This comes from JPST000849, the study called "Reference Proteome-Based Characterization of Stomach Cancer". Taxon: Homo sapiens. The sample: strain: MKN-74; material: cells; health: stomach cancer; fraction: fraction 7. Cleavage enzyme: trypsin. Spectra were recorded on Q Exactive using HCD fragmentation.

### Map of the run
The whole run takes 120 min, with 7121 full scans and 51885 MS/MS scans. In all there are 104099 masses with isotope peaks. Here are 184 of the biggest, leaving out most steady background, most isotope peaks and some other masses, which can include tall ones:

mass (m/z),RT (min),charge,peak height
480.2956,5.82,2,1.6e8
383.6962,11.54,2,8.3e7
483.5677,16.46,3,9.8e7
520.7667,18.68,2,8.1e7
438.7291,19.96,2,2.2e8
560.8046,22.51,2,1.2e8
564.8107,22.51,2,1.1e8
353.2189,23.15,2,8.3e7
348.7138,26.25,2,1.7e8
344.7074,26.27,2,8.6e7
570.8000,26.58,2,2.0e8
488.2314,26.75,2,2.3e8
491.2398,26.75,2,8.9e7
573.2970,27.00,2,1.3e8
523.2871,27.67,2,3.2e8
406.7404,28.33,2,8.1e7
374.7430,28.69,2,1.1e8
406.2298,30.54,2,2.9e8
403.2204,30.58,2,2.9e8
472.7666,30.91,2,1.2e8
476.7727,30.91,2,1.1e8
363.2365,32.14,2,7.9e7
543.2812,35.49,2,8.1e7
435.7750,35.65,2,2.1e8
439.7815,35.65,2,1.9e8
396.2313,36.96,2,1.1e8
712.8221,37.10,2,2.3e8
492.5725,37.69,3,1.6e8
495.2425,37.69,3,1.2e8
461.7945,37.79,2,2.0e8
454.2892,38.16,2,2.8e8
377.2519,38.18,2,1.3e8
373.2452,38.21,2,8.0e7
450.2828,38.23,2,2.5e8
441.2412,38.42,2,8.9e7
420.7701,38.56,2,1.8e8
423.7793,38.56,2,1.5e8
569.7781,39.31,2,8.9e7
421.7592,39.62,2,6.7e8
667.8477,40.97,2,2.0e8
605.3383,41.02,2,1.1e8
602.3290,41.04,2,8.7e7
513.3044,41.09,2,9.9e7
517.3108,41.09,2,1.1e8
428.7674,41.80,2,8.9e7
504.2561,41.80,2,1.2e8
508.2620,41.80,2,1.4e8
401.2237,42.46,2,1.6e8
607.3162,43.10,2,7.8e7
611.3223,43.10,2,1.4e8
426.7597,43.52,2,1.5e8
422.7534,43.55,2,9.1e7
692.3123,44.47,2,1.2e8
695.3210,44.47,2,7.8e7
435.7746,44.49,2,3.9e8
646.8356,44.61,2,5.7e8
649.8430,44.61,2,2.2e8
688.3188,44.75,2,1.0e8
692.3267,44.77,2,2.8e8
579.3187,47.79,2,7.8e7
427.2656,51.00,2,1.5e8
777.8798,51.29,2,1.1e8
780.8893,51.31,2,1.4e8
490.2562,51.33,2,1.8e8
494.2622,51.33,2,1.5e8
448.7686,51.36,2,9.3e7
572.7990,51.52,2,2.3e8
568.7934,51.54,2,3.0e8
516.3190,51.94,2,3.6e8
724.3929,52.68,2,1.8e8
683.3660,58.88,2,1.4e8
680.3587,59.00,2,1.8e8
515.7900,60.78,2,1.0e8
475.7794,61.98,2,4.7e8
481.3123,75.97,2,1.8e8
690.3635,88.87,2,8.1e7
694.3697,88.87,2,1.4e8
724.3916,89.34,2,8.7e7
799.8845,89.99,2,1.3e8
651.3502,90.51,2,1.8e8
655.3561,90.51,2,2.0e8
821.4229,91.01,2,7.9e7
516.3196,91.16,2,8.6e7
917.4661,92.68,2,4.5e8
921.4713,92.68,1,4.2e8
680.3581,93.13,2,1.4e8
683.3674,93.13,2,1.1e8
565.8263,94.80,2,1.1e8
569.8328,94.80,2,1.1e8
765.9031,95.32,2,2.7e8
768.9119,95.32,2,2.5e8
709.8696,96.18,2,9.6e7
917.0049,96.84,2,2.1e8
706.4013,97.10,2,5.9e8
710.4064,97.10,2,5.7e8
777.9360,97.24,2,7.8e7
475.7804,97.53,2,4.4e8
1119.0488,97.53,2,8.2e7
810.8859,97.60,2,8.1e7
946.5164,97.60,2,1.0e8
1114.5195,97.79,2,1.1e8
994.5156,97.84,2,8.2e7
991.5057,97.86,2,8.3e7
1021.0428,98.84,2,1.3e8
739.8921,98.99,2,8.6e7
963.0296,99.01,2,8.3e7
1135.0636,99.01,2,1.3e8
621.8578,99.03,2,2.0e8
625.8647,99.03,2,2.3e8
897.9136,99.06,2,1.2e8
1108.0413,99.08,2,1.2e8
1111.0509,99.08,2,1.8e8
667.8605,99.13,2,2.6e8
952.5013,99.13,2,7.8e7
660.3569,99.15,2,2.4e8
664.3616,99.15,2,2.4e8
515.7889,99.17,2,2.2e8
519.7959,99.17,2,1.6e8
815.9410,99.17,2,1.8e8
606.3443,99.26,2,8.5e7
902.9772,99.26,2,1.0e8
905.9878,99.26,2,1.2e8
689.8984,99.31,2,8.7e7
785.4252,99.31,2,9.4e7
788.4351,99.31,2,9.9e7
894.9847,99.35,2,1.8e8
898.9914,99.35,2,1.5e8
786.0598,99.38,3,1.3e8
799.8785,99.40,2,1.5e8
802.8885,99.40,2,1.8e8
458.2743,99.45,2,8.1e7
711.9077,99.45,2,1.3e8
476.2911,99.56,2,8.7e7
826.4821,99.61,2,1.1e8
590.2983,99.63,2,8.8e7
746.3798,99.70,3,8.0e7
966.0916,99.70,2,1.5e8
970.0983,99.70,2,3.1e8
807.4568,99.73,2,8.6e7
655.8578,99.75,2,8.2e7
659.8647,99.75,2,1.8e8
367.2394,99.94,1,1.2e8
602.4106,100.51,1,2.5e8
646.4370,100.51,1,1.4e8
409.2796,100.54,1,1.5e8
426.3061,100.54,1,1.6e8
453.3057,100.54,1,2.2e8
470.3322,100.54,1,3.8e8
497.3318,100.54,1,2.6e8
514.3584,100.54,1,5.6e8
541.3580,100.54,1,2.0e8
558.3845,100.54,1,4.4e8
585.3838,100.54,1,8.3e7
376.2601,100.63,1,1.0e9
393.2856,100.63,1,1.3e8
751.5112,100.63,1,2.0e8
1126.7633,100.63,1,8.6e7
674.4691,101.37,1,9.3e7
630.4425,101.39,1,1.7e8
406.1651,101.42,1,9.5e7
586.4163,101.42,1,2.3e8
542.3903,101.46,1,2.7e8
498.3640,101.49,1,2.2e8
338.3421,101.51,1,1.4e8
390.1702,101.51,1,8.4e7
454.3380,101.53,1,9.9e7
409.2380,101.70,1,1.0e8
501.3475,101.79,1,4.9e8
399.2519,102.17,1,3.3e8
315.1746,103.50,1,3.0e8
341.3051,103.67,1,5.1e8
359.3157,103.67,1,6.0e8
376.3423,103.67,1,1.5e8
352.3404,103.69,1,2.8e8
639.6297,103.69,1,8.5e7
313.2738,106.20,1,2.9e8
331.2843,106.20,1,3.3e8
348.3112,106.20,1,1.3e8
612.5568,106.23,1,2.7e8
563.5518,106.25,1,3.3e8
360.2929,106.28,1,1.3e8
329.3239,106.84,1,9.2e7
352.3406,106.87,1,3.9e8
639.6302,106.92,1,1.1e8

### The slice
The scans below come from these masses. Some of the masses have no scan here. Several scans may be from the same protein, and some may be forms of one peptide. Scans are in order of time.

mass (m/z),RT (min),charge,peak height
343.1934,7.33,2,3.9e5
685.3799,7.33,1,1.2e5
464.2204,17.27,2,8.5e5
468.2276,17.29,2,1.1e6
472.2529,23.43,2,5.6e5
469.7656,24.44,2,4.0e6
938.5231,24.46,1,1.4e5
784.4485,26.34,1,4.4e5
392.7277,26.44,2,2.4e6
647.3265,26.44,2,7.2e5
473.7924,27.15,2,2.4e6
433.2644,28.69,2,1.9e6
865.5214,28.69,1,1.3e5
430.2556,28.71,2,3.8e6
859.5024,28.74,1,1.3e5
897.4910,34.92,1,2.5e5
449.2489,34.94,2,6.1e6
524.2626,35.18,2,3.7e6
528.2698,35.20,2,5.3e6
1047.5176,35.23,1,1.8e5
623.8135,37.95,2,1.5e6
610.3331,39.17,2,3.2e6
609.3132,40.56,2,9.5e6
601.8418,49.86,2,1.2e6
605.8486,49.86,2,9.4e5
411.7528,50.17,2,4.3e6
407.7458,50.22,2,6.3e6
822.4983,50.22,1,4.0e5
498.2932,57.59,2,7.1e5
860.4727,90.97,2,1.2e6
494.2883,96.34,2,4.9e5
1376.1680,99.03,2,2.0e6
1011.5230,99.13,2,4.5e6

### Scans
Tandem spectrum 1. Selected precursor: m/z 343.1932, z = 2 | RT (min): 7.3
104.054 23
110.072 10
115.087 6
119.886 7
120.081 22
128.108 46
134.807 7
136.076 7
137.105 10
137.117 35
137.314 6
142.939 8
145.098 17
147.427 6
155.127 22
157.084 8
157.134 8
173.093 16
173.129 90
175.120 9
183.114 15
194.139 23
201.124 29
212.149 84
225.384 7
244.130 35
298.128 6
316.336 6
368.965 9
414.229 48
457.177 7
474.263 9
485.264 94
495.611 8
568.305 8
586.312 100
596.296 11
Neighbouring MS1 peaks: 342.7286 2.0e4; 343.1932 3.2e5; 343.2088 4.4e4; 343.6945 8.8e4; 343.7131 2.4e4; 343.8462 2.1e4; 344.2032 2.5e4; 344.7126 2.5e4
Shortlist:
1. VTAAMGK[Label:13C(6)15N(2)]: high
From: Large ribosomal subunit protein eL27 (RPL27, P61353)
Matched peaks: y6 586.312 | y5 485.264 | a2 173.129 | y2 212.149 | y4 414.229 | int. TAA 244.130 | y1-H2O 137.117 | b2 201.124 | immonium M 104.054 | y2-H2O 194.139 | y1 155.127 | int. TA-CO 145.098 | int. TA 173.093 | b2-H2O 183.114 | y6-H2O 568.305

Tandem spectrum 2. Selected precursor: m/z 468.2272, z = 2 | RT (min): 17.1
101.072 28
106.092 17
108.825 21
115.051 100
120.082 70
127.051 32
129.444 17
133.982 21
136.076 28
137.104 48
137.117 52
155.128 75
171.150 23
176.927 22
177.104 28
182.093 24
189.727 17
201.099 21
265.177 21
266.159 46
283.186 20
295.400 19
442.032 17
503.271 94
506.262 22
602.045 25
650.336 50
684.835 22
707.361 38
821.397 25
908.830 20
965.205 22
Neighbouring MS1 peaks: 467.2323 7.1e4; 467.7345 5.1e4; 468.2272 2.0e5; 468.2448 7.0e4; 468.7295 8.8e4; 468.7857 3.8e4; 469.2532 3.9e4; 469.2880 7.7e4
Shortlist:
1. GGGGGFGYQK[Label:13C(6)15N(2)]: high
From: ATP-dependent RNA helicase DDX18 (DDX18, Q9NVP1)
Matched peaks: b2 115.051 | y4 503.271 | y1 155.128 | immonium F 120.082 | y1-H2O 137.117 | y5 650.336 | y2-NH3 266.159 | y6 707.361 | immonium Y 136.076 | immonium Q 101.072 | y8 821.397 | y2-H2O 265.177 | y2 283.186

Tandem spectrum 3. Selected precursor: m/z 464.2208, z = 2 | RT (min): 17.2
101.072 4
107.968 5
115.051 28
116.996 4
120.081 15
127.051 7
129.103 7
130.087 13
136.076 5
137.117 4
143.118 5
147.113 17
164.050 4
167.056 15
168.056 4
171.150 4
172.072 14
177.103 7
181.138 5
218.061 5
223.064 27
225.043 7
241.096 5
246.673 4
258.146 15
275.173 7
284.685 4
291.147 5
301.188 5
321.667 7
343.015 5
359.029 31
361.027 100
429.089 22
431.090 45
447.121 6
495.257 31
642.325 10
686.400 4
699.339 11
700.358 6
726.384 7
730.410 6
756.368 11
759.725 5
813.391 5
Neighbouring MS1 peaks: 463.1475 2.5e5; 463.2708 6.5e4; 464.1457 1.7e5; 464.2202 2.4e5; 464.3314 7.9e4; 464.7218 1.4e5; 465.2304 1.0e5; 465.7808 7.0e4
Compared with scan 2, the neutral mass is about 8.01 Da lighter. The peaks in common include that scan's b2. Moved by the same mass: that scan's y1 to 147.113, y2 to 275.173, y4 to 495.257, y5 to 642.325, y8 to 813.391.
Shortlist:
1. GGGGGFGYQK: high
From: ATP-dependent RNA helicase DDX18 (DDX18, Q9NVP1)
Matched peaks: y4 495.257 | b2 115.051 | y1 147.113 | y2-NH3 258.146 | immonium F 120.081 | b3 172.072 | y1-NH3 130.087 | y7 756.368 | y5 642.325 | y1-H2O 129.103 | y5²⁺ 321.667 | y2 275.173 | y8 813.391 | immonium Y 136.076 | immonium Q 101.072

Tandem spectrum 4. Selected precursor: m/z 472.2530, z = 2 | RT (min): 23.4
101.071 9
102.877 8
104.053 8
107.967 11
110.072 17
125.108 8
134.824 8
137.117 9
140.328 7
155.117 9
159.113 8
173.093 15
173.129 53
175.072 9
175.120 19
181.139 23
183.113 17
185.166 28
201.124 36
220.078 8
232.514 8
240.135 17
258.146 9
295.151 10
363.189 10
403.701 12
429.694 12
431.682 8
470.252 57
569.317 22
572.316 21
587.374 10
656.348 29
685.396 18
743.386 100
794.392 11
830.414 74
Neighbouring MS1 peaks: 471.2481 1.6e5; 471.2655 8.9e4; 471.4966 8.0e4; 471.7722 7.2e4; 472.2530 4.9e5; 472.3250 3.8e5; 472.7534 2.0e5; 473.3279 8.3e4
Shortlist:
1. LSSSVSAMR[Label:13C(6)]: high
From: CLIP-associating protein 2 (CLASP2, O75122)
Matched peaks: y7 743.386 | y8 830.414 | y4 470.252 | a2 173.129 | b2 201.124 | y6 656.348 | y1 181.139 | y5 569.317 | b2-H2O 183.113 | int. VSA-H2O 240.135 | y2-NH3 295.151 | y7-H2O²⁺ 363.189 | int. VSA 258.146 | int. SS 175.072 | immonium M 104.053

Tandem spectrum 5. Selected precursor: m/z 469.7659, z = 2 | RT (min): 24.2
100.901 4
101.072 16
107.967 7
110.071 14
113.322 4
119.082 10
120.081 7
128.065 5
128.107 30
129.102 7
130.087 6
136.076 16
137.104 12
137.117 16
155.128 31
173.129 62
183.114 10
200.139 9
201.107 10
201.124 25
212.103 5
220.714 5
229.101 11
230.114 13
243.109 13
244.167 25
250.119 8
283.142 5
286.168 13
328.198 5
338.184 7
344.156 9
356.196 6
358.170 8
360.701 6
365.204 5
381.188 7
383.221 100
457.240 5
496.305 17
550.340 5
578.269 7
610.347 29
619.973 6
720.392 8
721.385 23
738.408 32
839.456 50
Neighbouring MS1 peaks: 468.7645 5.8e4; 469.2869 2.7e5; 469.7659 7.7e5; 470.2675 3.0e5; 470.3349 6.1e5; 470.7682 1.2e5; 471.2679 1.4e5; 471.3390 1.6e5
Shortlist:
1. VTQNLPMK[Label:13C(6)15N(2)]: high
From: Heterogeneous nuclear ribonucleoprotein U-like protein 2 (HNRNPUL2, Q1KMD3)
Matched peaks: y3 383.221 | a2 173.129 | y7 839.456 | y6 738.408 | y1 155.128 | y5 610.347 | b2 201.124 | y6-NH3 721.385 | y4 496.305 | immonium Q 101.072 | y1-H2O 137.117 | int. TQ 230.114 | y2 286.168 | int. QN 243.109 | int. PM 229.101 | b2-H2O 183.114 | int. PM-CO 201.107 | int. TQN 344.156 | int. QNL 356.196 | int. TQNL 457.240 | int. TQ-H2O 212.103

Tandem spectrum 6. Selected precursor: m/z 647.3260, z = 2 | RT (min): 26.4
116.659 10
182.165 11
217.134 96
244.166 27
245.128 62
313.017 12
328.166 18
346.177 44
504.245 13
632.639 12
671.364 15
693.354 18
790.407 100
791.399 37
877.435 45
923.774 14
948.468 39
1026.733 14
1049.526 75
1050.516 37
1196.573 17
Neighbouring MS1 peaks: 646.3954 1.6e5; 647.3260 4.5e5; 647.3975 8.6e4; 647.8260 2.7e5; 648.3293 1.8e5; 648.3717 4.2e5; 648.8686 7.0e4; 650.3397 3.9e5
Shortlist:
1. PFTASPASSTTAR: high
From: PDZ and LIM domain protein 1 (PDLIM1, O00151)
Matched peaks: y8 790.407 | a2 217.134 | y11 1049.526 | b2 245.128 | y9 877.435 | b3 346.177 | y10 948.468 | b3-H2O 328.166 | y7 693.354 | y12 1196.573 | b5 504.245

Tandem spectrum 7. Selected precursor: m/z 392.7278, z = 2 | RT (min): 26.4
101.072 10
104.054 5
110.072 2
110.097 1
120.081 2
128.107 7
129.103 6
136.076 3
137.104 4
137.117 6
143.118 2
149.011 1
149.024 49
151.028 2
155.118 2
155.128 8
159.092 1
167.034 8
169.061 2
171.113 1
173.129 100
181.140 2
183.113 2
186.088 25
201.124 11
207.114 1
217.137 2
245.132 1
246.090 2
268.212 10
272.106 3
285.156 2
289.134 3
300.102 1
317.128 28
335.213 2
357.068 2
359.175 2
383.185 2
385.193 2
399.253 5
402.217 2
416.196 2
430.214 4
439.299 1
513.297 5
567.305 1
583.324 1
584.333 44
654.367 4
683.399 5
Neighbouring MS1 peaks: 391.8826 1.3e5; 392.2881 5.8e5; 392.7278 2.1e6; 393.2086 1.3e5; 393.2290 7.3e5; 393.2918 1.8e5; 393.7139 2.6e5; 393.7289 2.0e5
Shortlist:
1. TVANMIK[Label:13C(6)15N(2)]: high
From: S-phase kinase-associated protein 1 (SKP1, P63208)
Matched peaks: a2 173.129 | y5 584.333 | int. ANM 317.128 | int. AN 186.088 | b2 201.124 | y2 268.212 | y1 155.128 | y1-H2O 137.117 | immonium M 104.054 | y6 683.399 | y3 399.253 | y4 513.297 | int. ANMI 430.214 | int. VA-CO 143.118 | int. MI-CO 217.137 | int. VAN 285.156 | int. NM 246.090 | b2-H2O 183.113 | int. NMI 359.175 | int. VANM 416.196 | int. VA 171.113 | y5-NH3 567.305 | int. MI 245.132

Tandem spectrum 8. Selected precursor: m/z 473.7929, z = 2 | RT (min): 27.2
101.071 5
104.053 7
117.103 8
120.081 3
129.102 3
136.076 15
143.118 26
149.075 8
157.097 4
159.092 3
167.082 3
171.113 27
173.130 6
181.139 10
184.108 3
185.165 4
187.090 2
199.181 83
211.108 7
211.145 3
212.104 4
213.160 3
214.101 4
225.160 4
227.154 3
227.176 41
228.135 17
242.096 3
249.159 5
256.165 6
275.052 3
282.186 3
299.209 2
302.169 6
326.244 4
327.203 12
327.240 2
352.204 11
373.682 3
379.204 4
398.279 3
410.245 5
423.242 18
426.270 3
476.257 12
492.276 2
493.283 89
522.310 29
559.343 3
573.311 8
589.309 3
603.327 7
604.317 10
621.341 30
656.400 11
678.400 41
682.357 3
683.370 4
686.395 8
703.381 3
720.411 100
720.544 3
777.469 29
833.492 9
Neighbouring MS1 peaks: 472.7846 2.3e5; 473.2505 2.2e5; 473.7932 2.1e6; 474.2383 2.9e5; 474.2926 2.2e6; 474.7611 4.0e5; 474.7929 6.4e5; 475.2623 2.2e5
Shortlist:
1. LIVQPNTR[Label:13C(6)]: high
From: Dipeptidyl peptidase 3 (DPP3, Q9NY33)
Matched peaks: y6 720.411 | y4 493.283 | a2 199.181 | b2 227.176 | y5 621.341 | int. VQ 228.135 | y4-NH3 476.257 | y1 181.139 | y5-NH3 604.317 | y7 833.492 | y5-H2O 603.327 | y5-H2O²⁺ 302.169 | immonium Q 101.071 | b3 326.244 | int. PN 212.104 | y3-NH3 379.204 | int. IV-CO 185.165 | y2 282.186 | y6-NH3 703.381 | int. PN-CO 184.108 | int. IV 213.160

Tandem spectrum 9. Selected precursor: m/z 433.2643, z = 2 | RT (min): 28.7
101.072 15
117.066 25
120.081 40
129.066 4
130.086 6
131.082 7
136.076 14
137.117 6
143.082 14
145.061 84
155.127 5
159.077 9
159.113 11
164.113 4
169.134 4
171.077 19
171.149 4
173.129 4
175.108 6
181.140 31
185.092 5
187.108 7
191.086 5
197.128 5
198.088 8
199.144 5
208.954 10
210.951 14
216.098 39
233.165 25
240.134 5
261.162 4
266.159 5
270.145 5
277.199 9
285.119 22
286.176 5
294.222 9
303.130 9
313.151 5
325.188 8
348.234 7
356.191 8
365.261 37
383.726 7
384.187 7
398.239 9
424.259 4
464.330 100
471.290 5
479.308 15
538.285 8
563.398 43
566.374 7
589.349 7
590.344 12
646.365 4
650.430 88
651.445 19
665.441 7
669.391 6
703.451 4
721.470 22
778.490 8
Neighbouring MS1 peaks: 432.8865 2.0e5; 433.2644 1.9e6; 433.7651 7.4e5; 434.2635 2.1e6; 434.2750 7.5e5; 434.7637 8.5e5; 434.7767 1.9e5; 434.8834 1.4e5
Shortlist:
1. SGASVVAIR[Label:13C(6)]: high
From: Heterochromatin protein 1-binding protein 3 (HP1BP3, Q5SSJ5)
Matched peaks: y4 464.330 | y6 650.430 | b2 145.061 | y5 563.398 | b3 216.098 | y3 365.261 | y1 181.140 | a2 117.066 | y7 721.470 | b4-H2O 285.119 | int. GA-CO 101.072 | int. SV-CO 159.113 | b4 303.130 | int. AS 159.077 | y2 294.222 | y2-NH3 277.199 | y8 778.490 | b3-H2O 198.088 | int. SV 187.108 | b5-H2O 384.187 | int. AS-CO 131.082 | y3-NH3 348.234 | int. SVV 286.176 | int. VV 199.144 | y7-H2O 703.451 | y1-NH3 164.113 | int. GA 129.066 | precursor-H2O²⁺ 424.259 | int. VV-CO 171.149

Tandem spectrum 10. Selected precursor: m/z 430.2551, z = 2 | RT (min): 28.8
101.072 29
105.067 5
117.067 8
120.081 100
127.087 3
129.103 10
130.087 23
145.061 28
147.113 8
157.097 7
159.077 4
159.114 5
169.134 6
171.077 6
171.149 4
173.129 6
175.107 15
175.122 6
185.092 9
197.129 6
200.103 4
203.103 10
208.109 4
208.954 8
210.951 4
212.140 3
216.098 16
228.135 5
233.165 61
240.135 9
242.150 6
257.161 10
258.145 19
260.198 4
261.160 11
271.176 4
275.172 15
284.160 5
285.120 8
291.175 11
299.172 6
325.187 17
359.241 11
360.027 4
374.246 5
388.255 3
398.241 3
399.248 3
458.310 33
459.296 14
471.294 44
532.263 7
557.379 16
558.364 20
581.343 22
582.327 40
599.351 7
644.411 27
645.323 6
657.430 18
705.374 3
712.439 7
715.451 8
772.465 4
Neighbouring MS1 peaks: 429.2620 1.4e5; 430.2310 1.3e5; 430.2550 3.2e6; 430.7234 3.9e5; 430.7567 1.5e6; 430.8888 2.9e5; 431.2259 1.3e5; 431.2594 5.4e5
Against scan 9, this peptide measures about 6.02 Da lighter. The peaks in common include scan 9's b2 and b3. Moved by the same mass: scan 9's y1 to 175.122, y3 to 359.241, y4 to 458.310, y5 to 557.379, y6 to 644.411.
Shortlist:
1. SGASVVAIR: high
From: Heterochromatin protein 1-binding protein 3 (HP1BP3, Q5SSJ5)
Matched peaks: y4 458.310 | b2 145.061 | y6 644.411 | int. ASV 258.145 | y5 557.379 | b3 216.098 | y3 359.241 | int. ASV-H2O 240.135 | a2 117.067 | y7 715.451 | b4-H2O 285.120 | y1 175.122 | y8 772.465 | y2-NH3 271.176

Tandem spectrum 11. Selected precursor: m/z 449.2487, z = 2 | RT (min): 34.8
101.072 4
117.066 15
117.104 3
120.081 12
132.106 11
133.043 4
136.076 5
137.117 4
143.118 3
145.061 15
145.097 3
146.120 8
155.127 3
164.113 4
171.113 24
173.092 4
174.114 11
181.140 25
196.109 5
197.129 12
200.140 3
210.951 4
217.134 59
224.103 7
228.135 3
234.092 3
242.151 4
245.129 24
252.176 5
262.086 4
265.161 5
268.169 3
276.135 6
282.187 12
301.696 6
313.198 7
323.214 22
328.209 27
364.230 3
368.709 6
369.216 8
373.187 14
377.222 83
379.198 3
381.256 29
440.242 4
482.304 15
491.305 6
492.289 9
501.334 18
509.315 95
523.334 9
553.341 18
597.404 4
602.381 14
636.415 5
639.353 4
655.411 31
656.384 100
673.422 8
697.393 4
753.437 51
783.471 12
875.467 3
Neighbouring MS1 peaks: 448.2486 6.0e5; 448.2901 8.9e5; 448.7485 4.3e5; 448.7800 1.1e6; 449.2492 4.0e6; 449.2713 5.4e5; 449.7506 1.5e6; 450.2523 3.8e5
Shortlist:
1. GSPFQVTR[Label:13C(6)]: high
From: Dipeptidyl peptidase 3 (DPP3, Q9NY33)
Matched peaks: y5 656.384 | y4 509.315 | y6²⁺ 377.222 | int. PF-CO 217.134 | y6 753.437 | y3 381.256 | y1 181.140 | int. PF 245.129 | a2 117.066 | b2 145.061 | int. PFQ 373.187 | y2 282.187 | immonium F 120.081 | y4-NH3 492.289 | b3-H2O 224.103 | y4-H2O 491.305 | int. FQ 276.135 | y6-NH3²⁺ 368.709 | y2-NH3 265.161 | y5-NH3 639.353 | precursor-H2O²⁺ 440.242 | y1-NH3 164.113 | immonium Q 101.072 | int. QV 228.135 | y3-NH3 364.230 | int. QV-CO 200.140

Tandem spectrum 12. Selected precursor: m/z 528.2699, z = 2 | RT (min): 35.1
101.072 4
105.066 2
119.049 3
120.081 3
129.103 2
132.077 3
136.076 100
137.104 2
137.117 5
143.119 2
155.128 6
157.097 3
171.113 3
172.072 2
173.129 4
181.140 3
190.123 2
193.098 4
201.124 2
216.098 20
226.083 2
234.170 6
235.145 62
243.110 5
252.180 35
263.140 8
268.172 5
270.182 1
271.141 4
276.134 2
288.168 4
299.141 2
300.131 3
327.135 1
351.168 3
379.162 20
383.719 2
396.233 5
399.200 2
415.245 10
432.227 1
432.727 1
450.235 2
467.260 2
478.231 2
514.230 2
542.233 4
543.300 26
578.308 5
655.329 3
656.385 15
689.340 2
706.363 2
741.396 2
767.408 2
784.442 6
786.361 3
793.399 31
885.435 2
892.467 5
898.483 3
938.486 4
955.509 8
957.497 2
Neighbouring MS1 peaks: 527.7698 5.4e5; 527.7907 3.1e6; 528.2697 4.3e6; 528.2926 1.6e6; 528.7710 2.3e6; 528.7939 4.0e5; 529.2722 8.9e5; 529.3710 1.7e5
Shortlist:
1. YVSQYYPK[Label:13C(6)15N(2)]: high
From: Heterochromatin protein 1-binding protein 3 (HP1BP3, Q5SSJ5)
Matched peaks: immonium Y 136.076 | a2 235.145 | y2 252.180 | y6 793.399 | int. SQY 379.162 | int. SQ 216.098 | y3 415.245 | b2 263.140 | y1 155.128 | y2-H2O 234.170 | y7 892.467 | y4 578.308 | y1-H2O 137.117 | immonium Q 101.072 | int. YY-CO 299.141 | b4 478.231 | y5 706.363 | y5-NH3 689.340 | a4 450.235 | int. YY 327.135

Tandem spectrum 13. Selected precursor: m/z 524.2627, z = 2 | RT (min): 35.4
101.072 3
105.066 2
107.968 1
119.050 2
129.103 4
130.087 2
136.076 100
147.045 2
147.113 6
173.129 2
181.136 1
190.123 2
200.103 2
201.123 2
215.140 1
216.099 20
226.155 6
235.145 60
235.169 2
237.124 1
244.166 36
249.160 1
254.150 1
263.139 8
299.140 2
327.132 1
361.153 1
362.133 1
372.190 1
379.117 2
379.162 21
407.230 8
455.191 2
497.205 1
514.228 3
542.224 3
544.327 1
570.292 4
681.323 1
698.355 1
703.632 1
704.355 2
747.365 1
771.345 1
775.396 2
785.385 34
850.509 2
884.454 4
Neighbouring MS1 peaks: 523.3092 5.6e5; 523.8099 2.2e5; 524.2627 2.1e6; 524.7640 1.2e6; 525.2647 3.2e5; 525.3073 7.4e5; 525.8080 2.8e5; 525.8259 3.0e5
Against scan 12, this peptide measures about 8.01 Da lighter. Shared peaks include that scan's b2. Moved by the same mass: scan 12's y1 to 147.113, y2 to 244.166, y3 to 407.230, y4 to 570.292, y5 to 698.355.
Shortlist:
1. YVSQYYPK: high
From: Heterochromatin protein 1-binding protein 3 (HP1BP3, Q5SSJ5)
Matched peaks: immonium Y 136.076 | a2 235.145 | y2 244.166 | y6 785.385 | int. SQY 379.162 | int. SQ 216.099 | y3 407.230 | b2 263.139 | y2-H2O 226.155 | y1 147.113 | y7 884.454 | y1-H2O 129.103 | y4 570.292 | int. SQYY 542.224 | immonium Q 101.072 | int. YY-CO 299.140 | int. QYY 455.191 | y1-NH3 130.087 | int. YY 327.132 | y5-NH3 681.323 | y5 698.355 | int. SQY-H2O 361.153

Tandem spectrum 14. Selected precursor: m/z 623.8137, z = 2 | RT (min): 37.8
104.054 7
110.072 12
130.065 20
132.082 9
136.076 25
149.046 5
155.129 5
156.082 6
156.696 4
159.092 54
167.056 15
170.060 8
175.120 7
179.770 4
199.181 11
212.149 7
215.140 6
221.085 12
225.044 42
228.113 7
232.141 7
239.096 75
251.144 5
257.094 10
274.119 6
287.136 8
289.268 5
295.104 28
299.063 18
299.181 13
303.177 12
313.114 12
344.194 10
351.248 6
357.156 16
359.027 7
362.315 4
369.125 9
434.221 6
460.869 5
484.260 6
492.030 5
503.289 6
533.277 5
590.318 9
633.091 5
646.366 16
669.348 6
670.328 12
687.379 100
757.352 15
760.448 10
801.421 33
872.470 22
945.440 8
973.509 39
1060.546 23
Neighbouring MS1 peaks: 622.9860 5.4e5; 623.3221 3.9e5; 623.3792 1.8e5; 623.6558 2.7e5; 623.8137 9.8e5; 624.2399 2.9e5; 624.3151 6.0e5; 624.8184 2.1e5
Shortlist:
1. WSTANPSTVAGR: high
From: CLIP-associating protein 2 (CLASP2, O75122)
Matched peaks: y7 687.379 | immonium W 159.092 | y10 973.509 | y8 801.421 | y11 1060.546 | y9 872.470 | b3-H2O 357.156 | y3 303.177 | y7²⁺ 344.194 | y6 590.318 | int. TAN 287.136 | y1 175.120 | y2 232.141 | b2 274.119 | y5 503.289

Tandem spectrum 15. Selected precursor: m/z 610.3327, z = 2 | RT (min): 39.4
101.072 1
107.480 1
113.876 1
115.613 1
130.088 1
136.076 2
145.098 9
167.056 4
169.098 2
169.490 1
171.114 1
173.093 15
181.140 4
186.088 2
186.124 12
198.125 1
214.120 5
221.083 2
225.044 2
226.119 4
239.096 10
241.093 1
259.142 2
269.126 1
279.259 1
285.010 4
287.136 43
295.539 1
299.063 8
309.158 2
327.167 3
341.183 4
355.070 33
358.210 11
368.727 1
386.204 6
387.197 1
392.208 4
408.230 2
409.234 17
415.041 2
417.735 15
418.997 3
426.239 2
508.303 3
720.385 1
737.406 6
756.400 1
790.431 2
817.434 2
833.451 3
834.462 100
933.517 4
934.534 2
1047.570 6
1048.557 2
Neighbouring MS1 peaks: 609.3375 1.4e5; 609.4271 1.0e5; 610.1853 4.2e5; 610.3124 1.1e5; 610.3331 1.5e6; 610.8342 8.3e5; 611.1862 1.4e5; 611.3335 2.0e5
Shortlist:
1. TANVPQTVPMR[Label:13C(6)]: high
From: Transcriptional coactivator YAP1 (YAP1, P46937)
Matched peaks: y7 834.462 | b3 287.136 | y3 409.234 | y7²⁺ 417.735 | b2 173.093 | int. NV-CO 186.124 | a4 358.210 | a2 145.098 | b4 386.204 | y9 1047.570 | y6 737.406 | int. NV 214.120 | int. PQ 226.119 | y3-NH3 392.208 | y1 181.140 | int. PQT 327.167 | y4 508.303 | y7-NH3 817.434 | a3 259.142 | int. PQT-H2O 309.158 | int. AN 186.088 | y6-NH3 720.385 | b3-H2O 269.126 | immonium Q 101.072 | int. PQ-CO 198.125

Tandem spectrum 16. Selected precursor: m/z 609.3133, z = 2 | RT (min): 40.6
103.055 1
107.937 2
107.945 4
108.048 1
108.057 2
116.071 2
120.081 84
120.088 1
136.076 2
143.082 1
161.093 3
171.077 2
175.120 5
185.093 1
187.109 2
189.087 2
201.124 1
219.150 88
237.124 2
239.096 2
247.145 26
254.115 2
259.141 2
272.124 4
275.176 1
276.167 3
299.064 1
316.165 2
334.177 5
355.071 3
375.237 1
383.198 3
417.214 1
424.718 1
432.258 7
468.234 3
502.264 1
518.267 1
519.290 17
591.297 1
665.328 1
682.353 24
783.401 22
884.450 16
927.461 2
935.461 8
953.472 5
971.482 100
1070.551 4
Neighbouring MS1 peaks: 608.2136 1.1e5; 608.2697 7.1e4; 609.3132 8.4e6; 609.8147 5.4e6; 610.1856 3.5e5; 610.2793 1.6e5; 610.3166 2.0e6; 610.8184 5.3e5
Shortlist:
1. FVSTTYSGVTR: high
From: Keratin, type II cytoskeletal 1 (KRT1, P04264) (or a close relative), a common contaminant
Matched peaks: y9 971.482 | a2 219.150 | immonium F 120.081 | b2 247.145 | y6 682.353 | y7 783.401 | y5 519.290 | y8 884.450 | y4 432.258 | b3 334.177 | y1 175.120 | y9-H2O 953.472 | y10 1070.551 | int. ST-CO 161.093 | y7-H2O²⁺ 383.198 | y2 276.167 | y2-NH3 259.141 | b3-H2O 316.165 | int. ST 189.087 | int. ST-H2O 171.077 | immonium Y 136.076 | int. VS 187.109 | int. VT 201.124 | b4-H2O 417.214 | y5-NH3 502.264 | y3 375.237 | b5-H2O 518.267 | y6-NH3 665.328

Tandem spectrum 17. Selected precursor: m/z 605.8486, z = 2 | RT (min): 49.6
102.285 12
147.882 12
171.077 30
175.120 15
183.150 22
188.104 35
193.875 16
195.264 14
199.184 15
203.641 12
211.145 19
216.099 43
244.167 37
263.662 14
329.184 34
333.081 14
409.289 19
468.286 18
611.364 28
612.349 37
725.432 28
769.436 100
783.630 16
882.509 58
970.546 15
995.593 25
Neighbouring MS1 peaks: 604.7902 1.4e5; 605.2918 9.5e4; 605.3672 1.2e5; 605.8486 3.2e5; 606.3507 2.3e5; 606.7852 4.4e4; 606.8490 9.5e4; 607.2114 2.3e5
Shortlist:
1. NTLISASQQLK[Label:13C(6)15N(2)]: medium
From: Inhibitor of nuclear factor kappa-B kinase subunit alpha (CHUK, O15111), if the peptide is right
Matched peaks: y7 769.436 | y8 882.509 | b2 216.099 | a2 188.104 | b3 329.184 | y5 611.364 | y9 995.593

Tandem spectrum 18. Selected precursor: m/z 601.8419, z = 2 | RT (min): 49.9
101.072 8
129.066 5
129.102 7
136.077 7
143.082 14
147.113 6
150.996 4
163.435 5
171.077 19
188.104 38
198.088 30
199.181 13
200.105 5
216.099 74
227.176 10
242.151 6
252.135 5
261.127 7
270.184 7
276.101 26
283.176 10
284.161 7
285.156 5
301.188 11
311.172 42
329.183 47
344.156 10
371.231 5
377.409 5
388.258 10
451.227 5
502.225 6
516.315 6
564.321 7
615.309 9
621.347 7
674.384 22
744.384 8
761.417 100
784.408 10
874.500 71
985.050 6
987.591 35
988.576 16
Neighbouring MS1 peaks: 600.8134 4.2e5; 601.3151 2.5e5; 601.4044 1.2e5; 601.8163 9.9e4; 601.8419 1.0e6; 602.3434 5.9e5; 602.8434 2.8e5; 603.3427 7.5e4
Shortlist:
1. NTLISASQQLK: high
From: Inhibitor of nuclear factor kappa-B kinase subunit alpha (CHUK, O15111)
Matched peaks: y7 761.417 | b2 216.099 | y8 874.500 | b3 329.183 | b3-H2O 311.172 | a2 188.104 | y9 987.591 | b2-H2O 198.088 | y6 674.384 | int. LI-CO 199.181 | a3 301.188 | int. SQQ 344.156 | int. LI 227.176 | y3 388.258 | y7-NH3 744.384 | immonium Q 101.072 | y1-H2O 129.102 | int. QL 242.151 | y1 147.113 | y4 516.315 | y3-NH3 371.231

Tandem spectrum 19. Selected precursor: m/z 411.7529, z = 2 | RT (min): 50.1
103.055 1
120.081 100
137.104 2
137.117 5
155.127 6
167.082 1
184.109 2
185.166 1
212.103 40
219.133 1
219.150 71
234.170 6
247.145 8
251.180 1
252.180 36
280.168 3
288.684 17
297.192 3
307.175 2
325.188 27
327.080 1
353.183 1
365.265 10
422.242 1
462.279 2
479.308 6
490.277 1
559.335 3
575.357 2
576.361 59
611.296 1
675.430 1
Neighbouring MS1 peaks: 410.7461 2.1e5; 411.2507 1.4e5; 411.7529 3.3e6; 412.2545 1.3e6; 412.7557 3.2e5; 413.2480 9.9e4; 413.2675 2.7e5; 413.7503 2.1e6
Shortlist:
1. FVPNLPK[Label:13C(6)15N(2)]: high
From: Dipeptidyl peptidase 3 (DPP3, Q9NY33)
Matched peaks: immonium F 120.081 | a2 219.150 | y5 576.361 | int. PN 212.103 | y2 252.180 | int. PNL 325.188 | y5²⁺ 288.684 | y3 365.265 | b2 247.145 | y4 479.308 | y2-H2O 234.170 | y1 155.127 | y1-H2O 137.117 | y5-NH3 559.335 | y5-NH3²⁺ 280.168 | int. PN-CO 184.109 | y4-NH3 462.279 | y6 675.430 | int. PNLP 422.242

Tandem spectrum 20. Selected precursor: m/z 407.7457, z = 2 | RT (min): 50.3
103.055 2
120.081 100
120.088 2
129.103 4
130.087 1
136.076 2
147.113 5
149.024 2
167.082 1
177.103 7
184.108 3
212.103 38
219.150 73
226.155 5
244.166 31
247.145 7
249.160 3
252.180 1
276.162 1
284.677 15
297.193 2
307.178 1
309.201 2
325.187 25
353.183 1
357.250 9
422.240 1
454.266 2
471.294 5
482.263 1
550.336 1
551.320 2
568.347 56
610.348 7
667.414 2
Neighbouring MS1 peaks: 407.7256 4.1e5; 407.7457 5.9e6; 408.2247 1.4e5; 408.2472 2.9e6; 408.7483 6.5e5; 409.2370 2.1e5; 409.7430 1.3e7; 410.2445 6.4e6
Relative to scan 19, the neutral mass is about 8.01 Da lighter. Shared peaks include scan 19's b2. Moved by the same mass: scan 19's y1 to 147.113, y2 to 244.166, y3 to 357.250, y4 to 471.294, y5 to 568.347.
Shortlist:
1. FVPNLPK: high
From: Dipeptidyl peptidase 3 (DPP3, Q9NY33)
Matched peaks: immonium F 120.081 | a2 219.150 | y5 568.347 | int. PN 212.103 | y2 244.166 | int. PNL 325.187 | y5²⁺ 284.677 | y3 357.250 | b2 247.145 | y2-H2O 226.155 | y4 471.294 | y1 147.113 | y1-H2O 129.103 | int. PN-CO 184.108 | y5-NH3 551.320 | y4-NH3 454.266 | y6 667.414 | y1-NH3 130.087 | int. PNLP 422.240 | y5-NH3²⁺ 276.162

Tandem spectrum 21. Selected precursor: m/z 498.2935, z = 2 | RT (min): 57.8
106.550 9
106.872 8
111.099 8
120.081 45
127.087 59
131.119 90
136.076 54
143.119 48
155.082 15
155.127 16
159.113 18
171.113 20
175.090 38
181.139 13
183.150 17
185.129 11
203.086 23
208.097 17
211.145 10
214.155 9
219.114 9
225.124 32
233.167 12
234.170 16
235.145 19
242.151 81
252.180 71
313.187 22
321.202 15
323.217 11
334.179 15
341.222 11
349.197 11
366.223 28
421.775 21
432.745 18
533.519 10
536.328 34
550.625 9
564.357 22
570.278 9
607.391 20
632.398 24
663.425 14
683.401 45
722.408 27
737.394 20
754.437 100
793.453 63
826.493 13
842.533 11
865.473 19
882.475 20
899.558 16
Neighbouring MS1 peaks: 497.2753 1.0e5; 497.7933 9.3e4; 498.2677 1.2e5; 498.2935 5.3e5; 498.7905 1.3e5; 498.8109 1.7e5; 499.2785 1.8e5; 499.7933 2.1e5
Shortlist:
1. LQAFGLNPK[Label:13C(6)15N(2)]: high
From: Protein KRI1 homolog (KRI1, Q8N9T8)
Matched peaks: y7 754.437 | b2 242.151 | y2 252.180 | y6 683.401 | immonium F 120.081 | y5 536.328 | b2-NH3 225.124 | y3 366.223 | b3 313.187 | y8-NH3 865.473 | y1 155.127 | y2-H2O 234.170 | y3-NH3 349.197 | a2 214.155

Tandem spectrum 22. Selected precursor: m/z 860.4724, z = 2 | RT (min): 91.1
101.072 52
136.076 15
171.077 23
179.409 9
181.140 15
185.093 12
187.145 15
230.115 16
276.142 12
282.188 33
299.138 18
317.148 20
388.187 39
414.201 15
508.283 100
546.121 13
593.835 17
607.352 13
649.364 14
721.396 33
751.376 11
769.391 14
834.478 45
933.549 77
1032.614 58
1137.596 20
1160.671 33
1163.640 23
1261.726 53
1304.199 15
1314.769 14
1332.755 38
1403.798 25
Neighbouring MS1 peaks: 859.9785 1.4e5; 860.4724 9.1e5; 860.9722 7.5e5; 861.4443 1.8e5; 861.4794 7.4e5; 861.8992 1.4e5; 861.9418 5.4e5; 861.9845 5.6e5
Shortlist:
1. STQAATQVVLNVPETR[Label:13C(6)]: high
From: Mitochondrial-processing peptidase subunit beta (PMPCB, O75439)
Matched peaks: y4 508.283 | y8 933.549 | y9 1032.614 | y11 1261.726 | immonium Q 101.072 | y7 834.478 | b4 388.187 | y12 1332.755 | y2 282.188 | y6 721.396 | y10 1160.671 | y13 1403.798 | b2-H2O 171.077 | b3 317.148 | b3-H2O 299.138 | int. TQ 230.115 | y1 181.140 | b8-H2O 769.391 | y5 607.352

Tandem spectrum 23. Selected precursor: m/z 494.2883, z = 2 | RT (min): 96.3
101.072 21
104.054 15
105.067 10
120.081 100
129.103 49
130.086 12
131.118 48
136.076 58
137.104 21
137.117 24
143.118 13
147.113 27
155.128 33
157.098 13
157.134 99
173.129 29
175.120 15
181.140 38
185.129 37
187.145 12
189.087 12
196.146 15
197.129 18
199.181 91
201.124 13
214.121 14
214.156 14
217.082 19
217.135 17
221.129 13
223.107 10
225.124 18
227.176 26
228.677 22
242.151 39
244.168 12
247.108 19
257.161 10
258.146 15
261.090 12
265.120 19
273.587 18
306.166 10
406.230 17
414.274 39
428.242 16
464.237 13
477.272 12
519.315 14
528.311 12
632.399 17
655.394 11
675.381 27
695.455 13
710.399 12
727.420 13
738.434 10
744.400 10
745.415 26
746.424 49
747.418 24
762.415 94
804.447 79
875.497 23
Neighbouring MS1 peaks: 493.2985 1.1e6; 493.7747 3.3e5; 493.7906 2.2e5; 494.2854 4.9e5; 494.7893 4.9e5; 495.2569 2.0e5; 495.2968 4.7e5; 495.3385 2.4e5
Relative to scan 21, this peptide measures about 8.01 Da lighter. The peaks in common include that scan's b2. Moved by the same mass: that scan's y1 to 147.113, y2 to 244.168, y5 to 528.311, y6 to 675.381, y7 to 746.424.
Shortlist:
1. LQAFGLNPK: fairly high
From: Protein KRI1 homolog (KRI1, Q8N9T8)
Matched peaks: immonium F 120.081 | y1-H2O 129.103 | y7 746.424 | b2 242.151 | y6 675.381 | y1 147.113 | immonium Q 101.072 | b2-NH3 225.124 | a2 214.156 | y1-NH3 130.086 | y2 244.168 | y5 528.311 | b7 744.400

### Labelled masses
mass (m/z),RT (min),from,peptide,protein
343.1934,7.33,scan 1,VTAAMGK[Label:13C(6)15N(2)],RPL27
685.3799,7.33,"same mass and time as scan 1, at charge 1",VTAAMGK[Label:13C(6)15N(2)],RPL27
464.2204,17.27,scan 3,GGGGGFGYQK,DDX18
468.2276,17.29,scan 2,GGGGGFGYQK[Label:13C(6)15N(2)],DDX18
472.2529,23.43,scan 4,LSSSVSAMR[Label:13C(6)],CLASP2
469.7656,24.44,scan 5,VTQNLPMK[Label:13C(6)15N(2)],HNRNPUL2
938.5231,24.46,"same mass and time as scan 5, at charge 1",VTQNLPMK[Label:13C(6)15N(2)],HNRNPUL2
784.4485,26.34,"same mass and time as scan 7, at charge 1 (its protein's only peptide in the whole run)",TVANMIK[Label:13C(6)15N(2)],SKP1 (rests on one peptide)
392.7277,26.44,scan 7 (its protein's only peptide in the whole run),TVANMIK[Label:13C(6)15N(2)],SKP1 (rests on one peptide)
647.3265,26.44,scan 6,PFTASPASSTTAR,PDLIM1
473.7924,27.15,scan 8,LIVQPNTR[Label:13C(6)],DPP3
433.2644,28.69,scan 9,SGASVVAIR[Label:13C(6)],HP1BP3
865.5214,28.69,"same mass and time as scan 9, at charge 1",SGASVVAIR[Label:13C(6)],HP1BP3
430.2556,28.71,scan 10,SGASVVAIR,HP1BP3
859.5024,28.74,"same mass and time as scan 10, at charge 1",SGASVVAIR,HP1BP3
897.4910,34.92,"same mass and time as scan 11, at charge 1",GSPFQVTR[Label:13C(6)],DPP3
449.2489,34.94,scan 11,GSPFQVTR[Label:13C(6)],DPP3
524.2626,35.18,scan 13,YVSQYYPK,HP1BP3
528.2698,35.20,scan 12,YVSQYYPK[Label:13C(6)15N(2)],HP1BP3
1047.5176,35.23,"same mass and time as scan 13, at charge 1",YVSQYYPK,HP1BP3
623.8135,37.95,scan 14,WSTANPSTVAGR,CLASP2
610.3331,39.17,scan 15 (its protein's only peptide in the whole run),TANVPQTVPMR[Label:13C(6)],YAP1 (rests on one peptide)
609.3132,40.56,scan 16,FVSTTYSGVTR,"KRT1 (or a close relative), a contaminant"
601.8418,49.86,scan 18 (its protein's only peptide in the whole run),NTLISASQQLK,CHUK (rests on one peptide)
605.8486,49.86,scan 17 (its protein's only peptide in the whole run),NTLISASQQLK[Label:13C(6)15N(2)] (uncertain),"CHUK, if the peptide is right (rests on one peptide)"
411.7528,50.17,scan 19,FVPNLPK[Label:13C(6)15N(2)],DPP3
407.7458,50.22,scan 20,FVPNLPK,DPP3
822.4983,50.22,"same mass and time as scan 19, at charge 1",FVPNLPK[Label:13C(6)15N(2)],DPP3
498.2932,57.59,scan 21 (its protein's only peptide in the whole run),LQAFGLNPK[Label:13C(6)15N(2)],KRI1 (rests on one peptide)
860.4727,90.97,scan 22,STQAATQVVLNVPETR[Label:13C(6)],PMPCB
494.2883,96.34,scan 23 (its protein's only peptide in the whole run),LQAFGLNPK,KRI1 (rests on one peptide)
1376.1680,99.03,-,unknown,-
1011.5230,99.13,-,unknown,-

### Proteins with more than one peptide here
- Scans 4 and 14: 2 peptides of CLIP-associating protein 2 (CLASP2, O75122). These scans cover residues 339-350 and 582-590 of its 1294 residues.
- Scans 8, 11, 19 and 20: 3 peptides of Dipeptidyl peptidase 3 (DPP3, Q9NY33). These scans cover residues 114-120, 241-248 and 671-678 of its 737 residues.
- Scans 9, 10, 12 and 13: 2 peptides of Heterochromatin protein 1-binding protein 3 (HP1BP3, Q5SSJ5). These scans cover residues 176-184 and 284-291 of its 553 residues.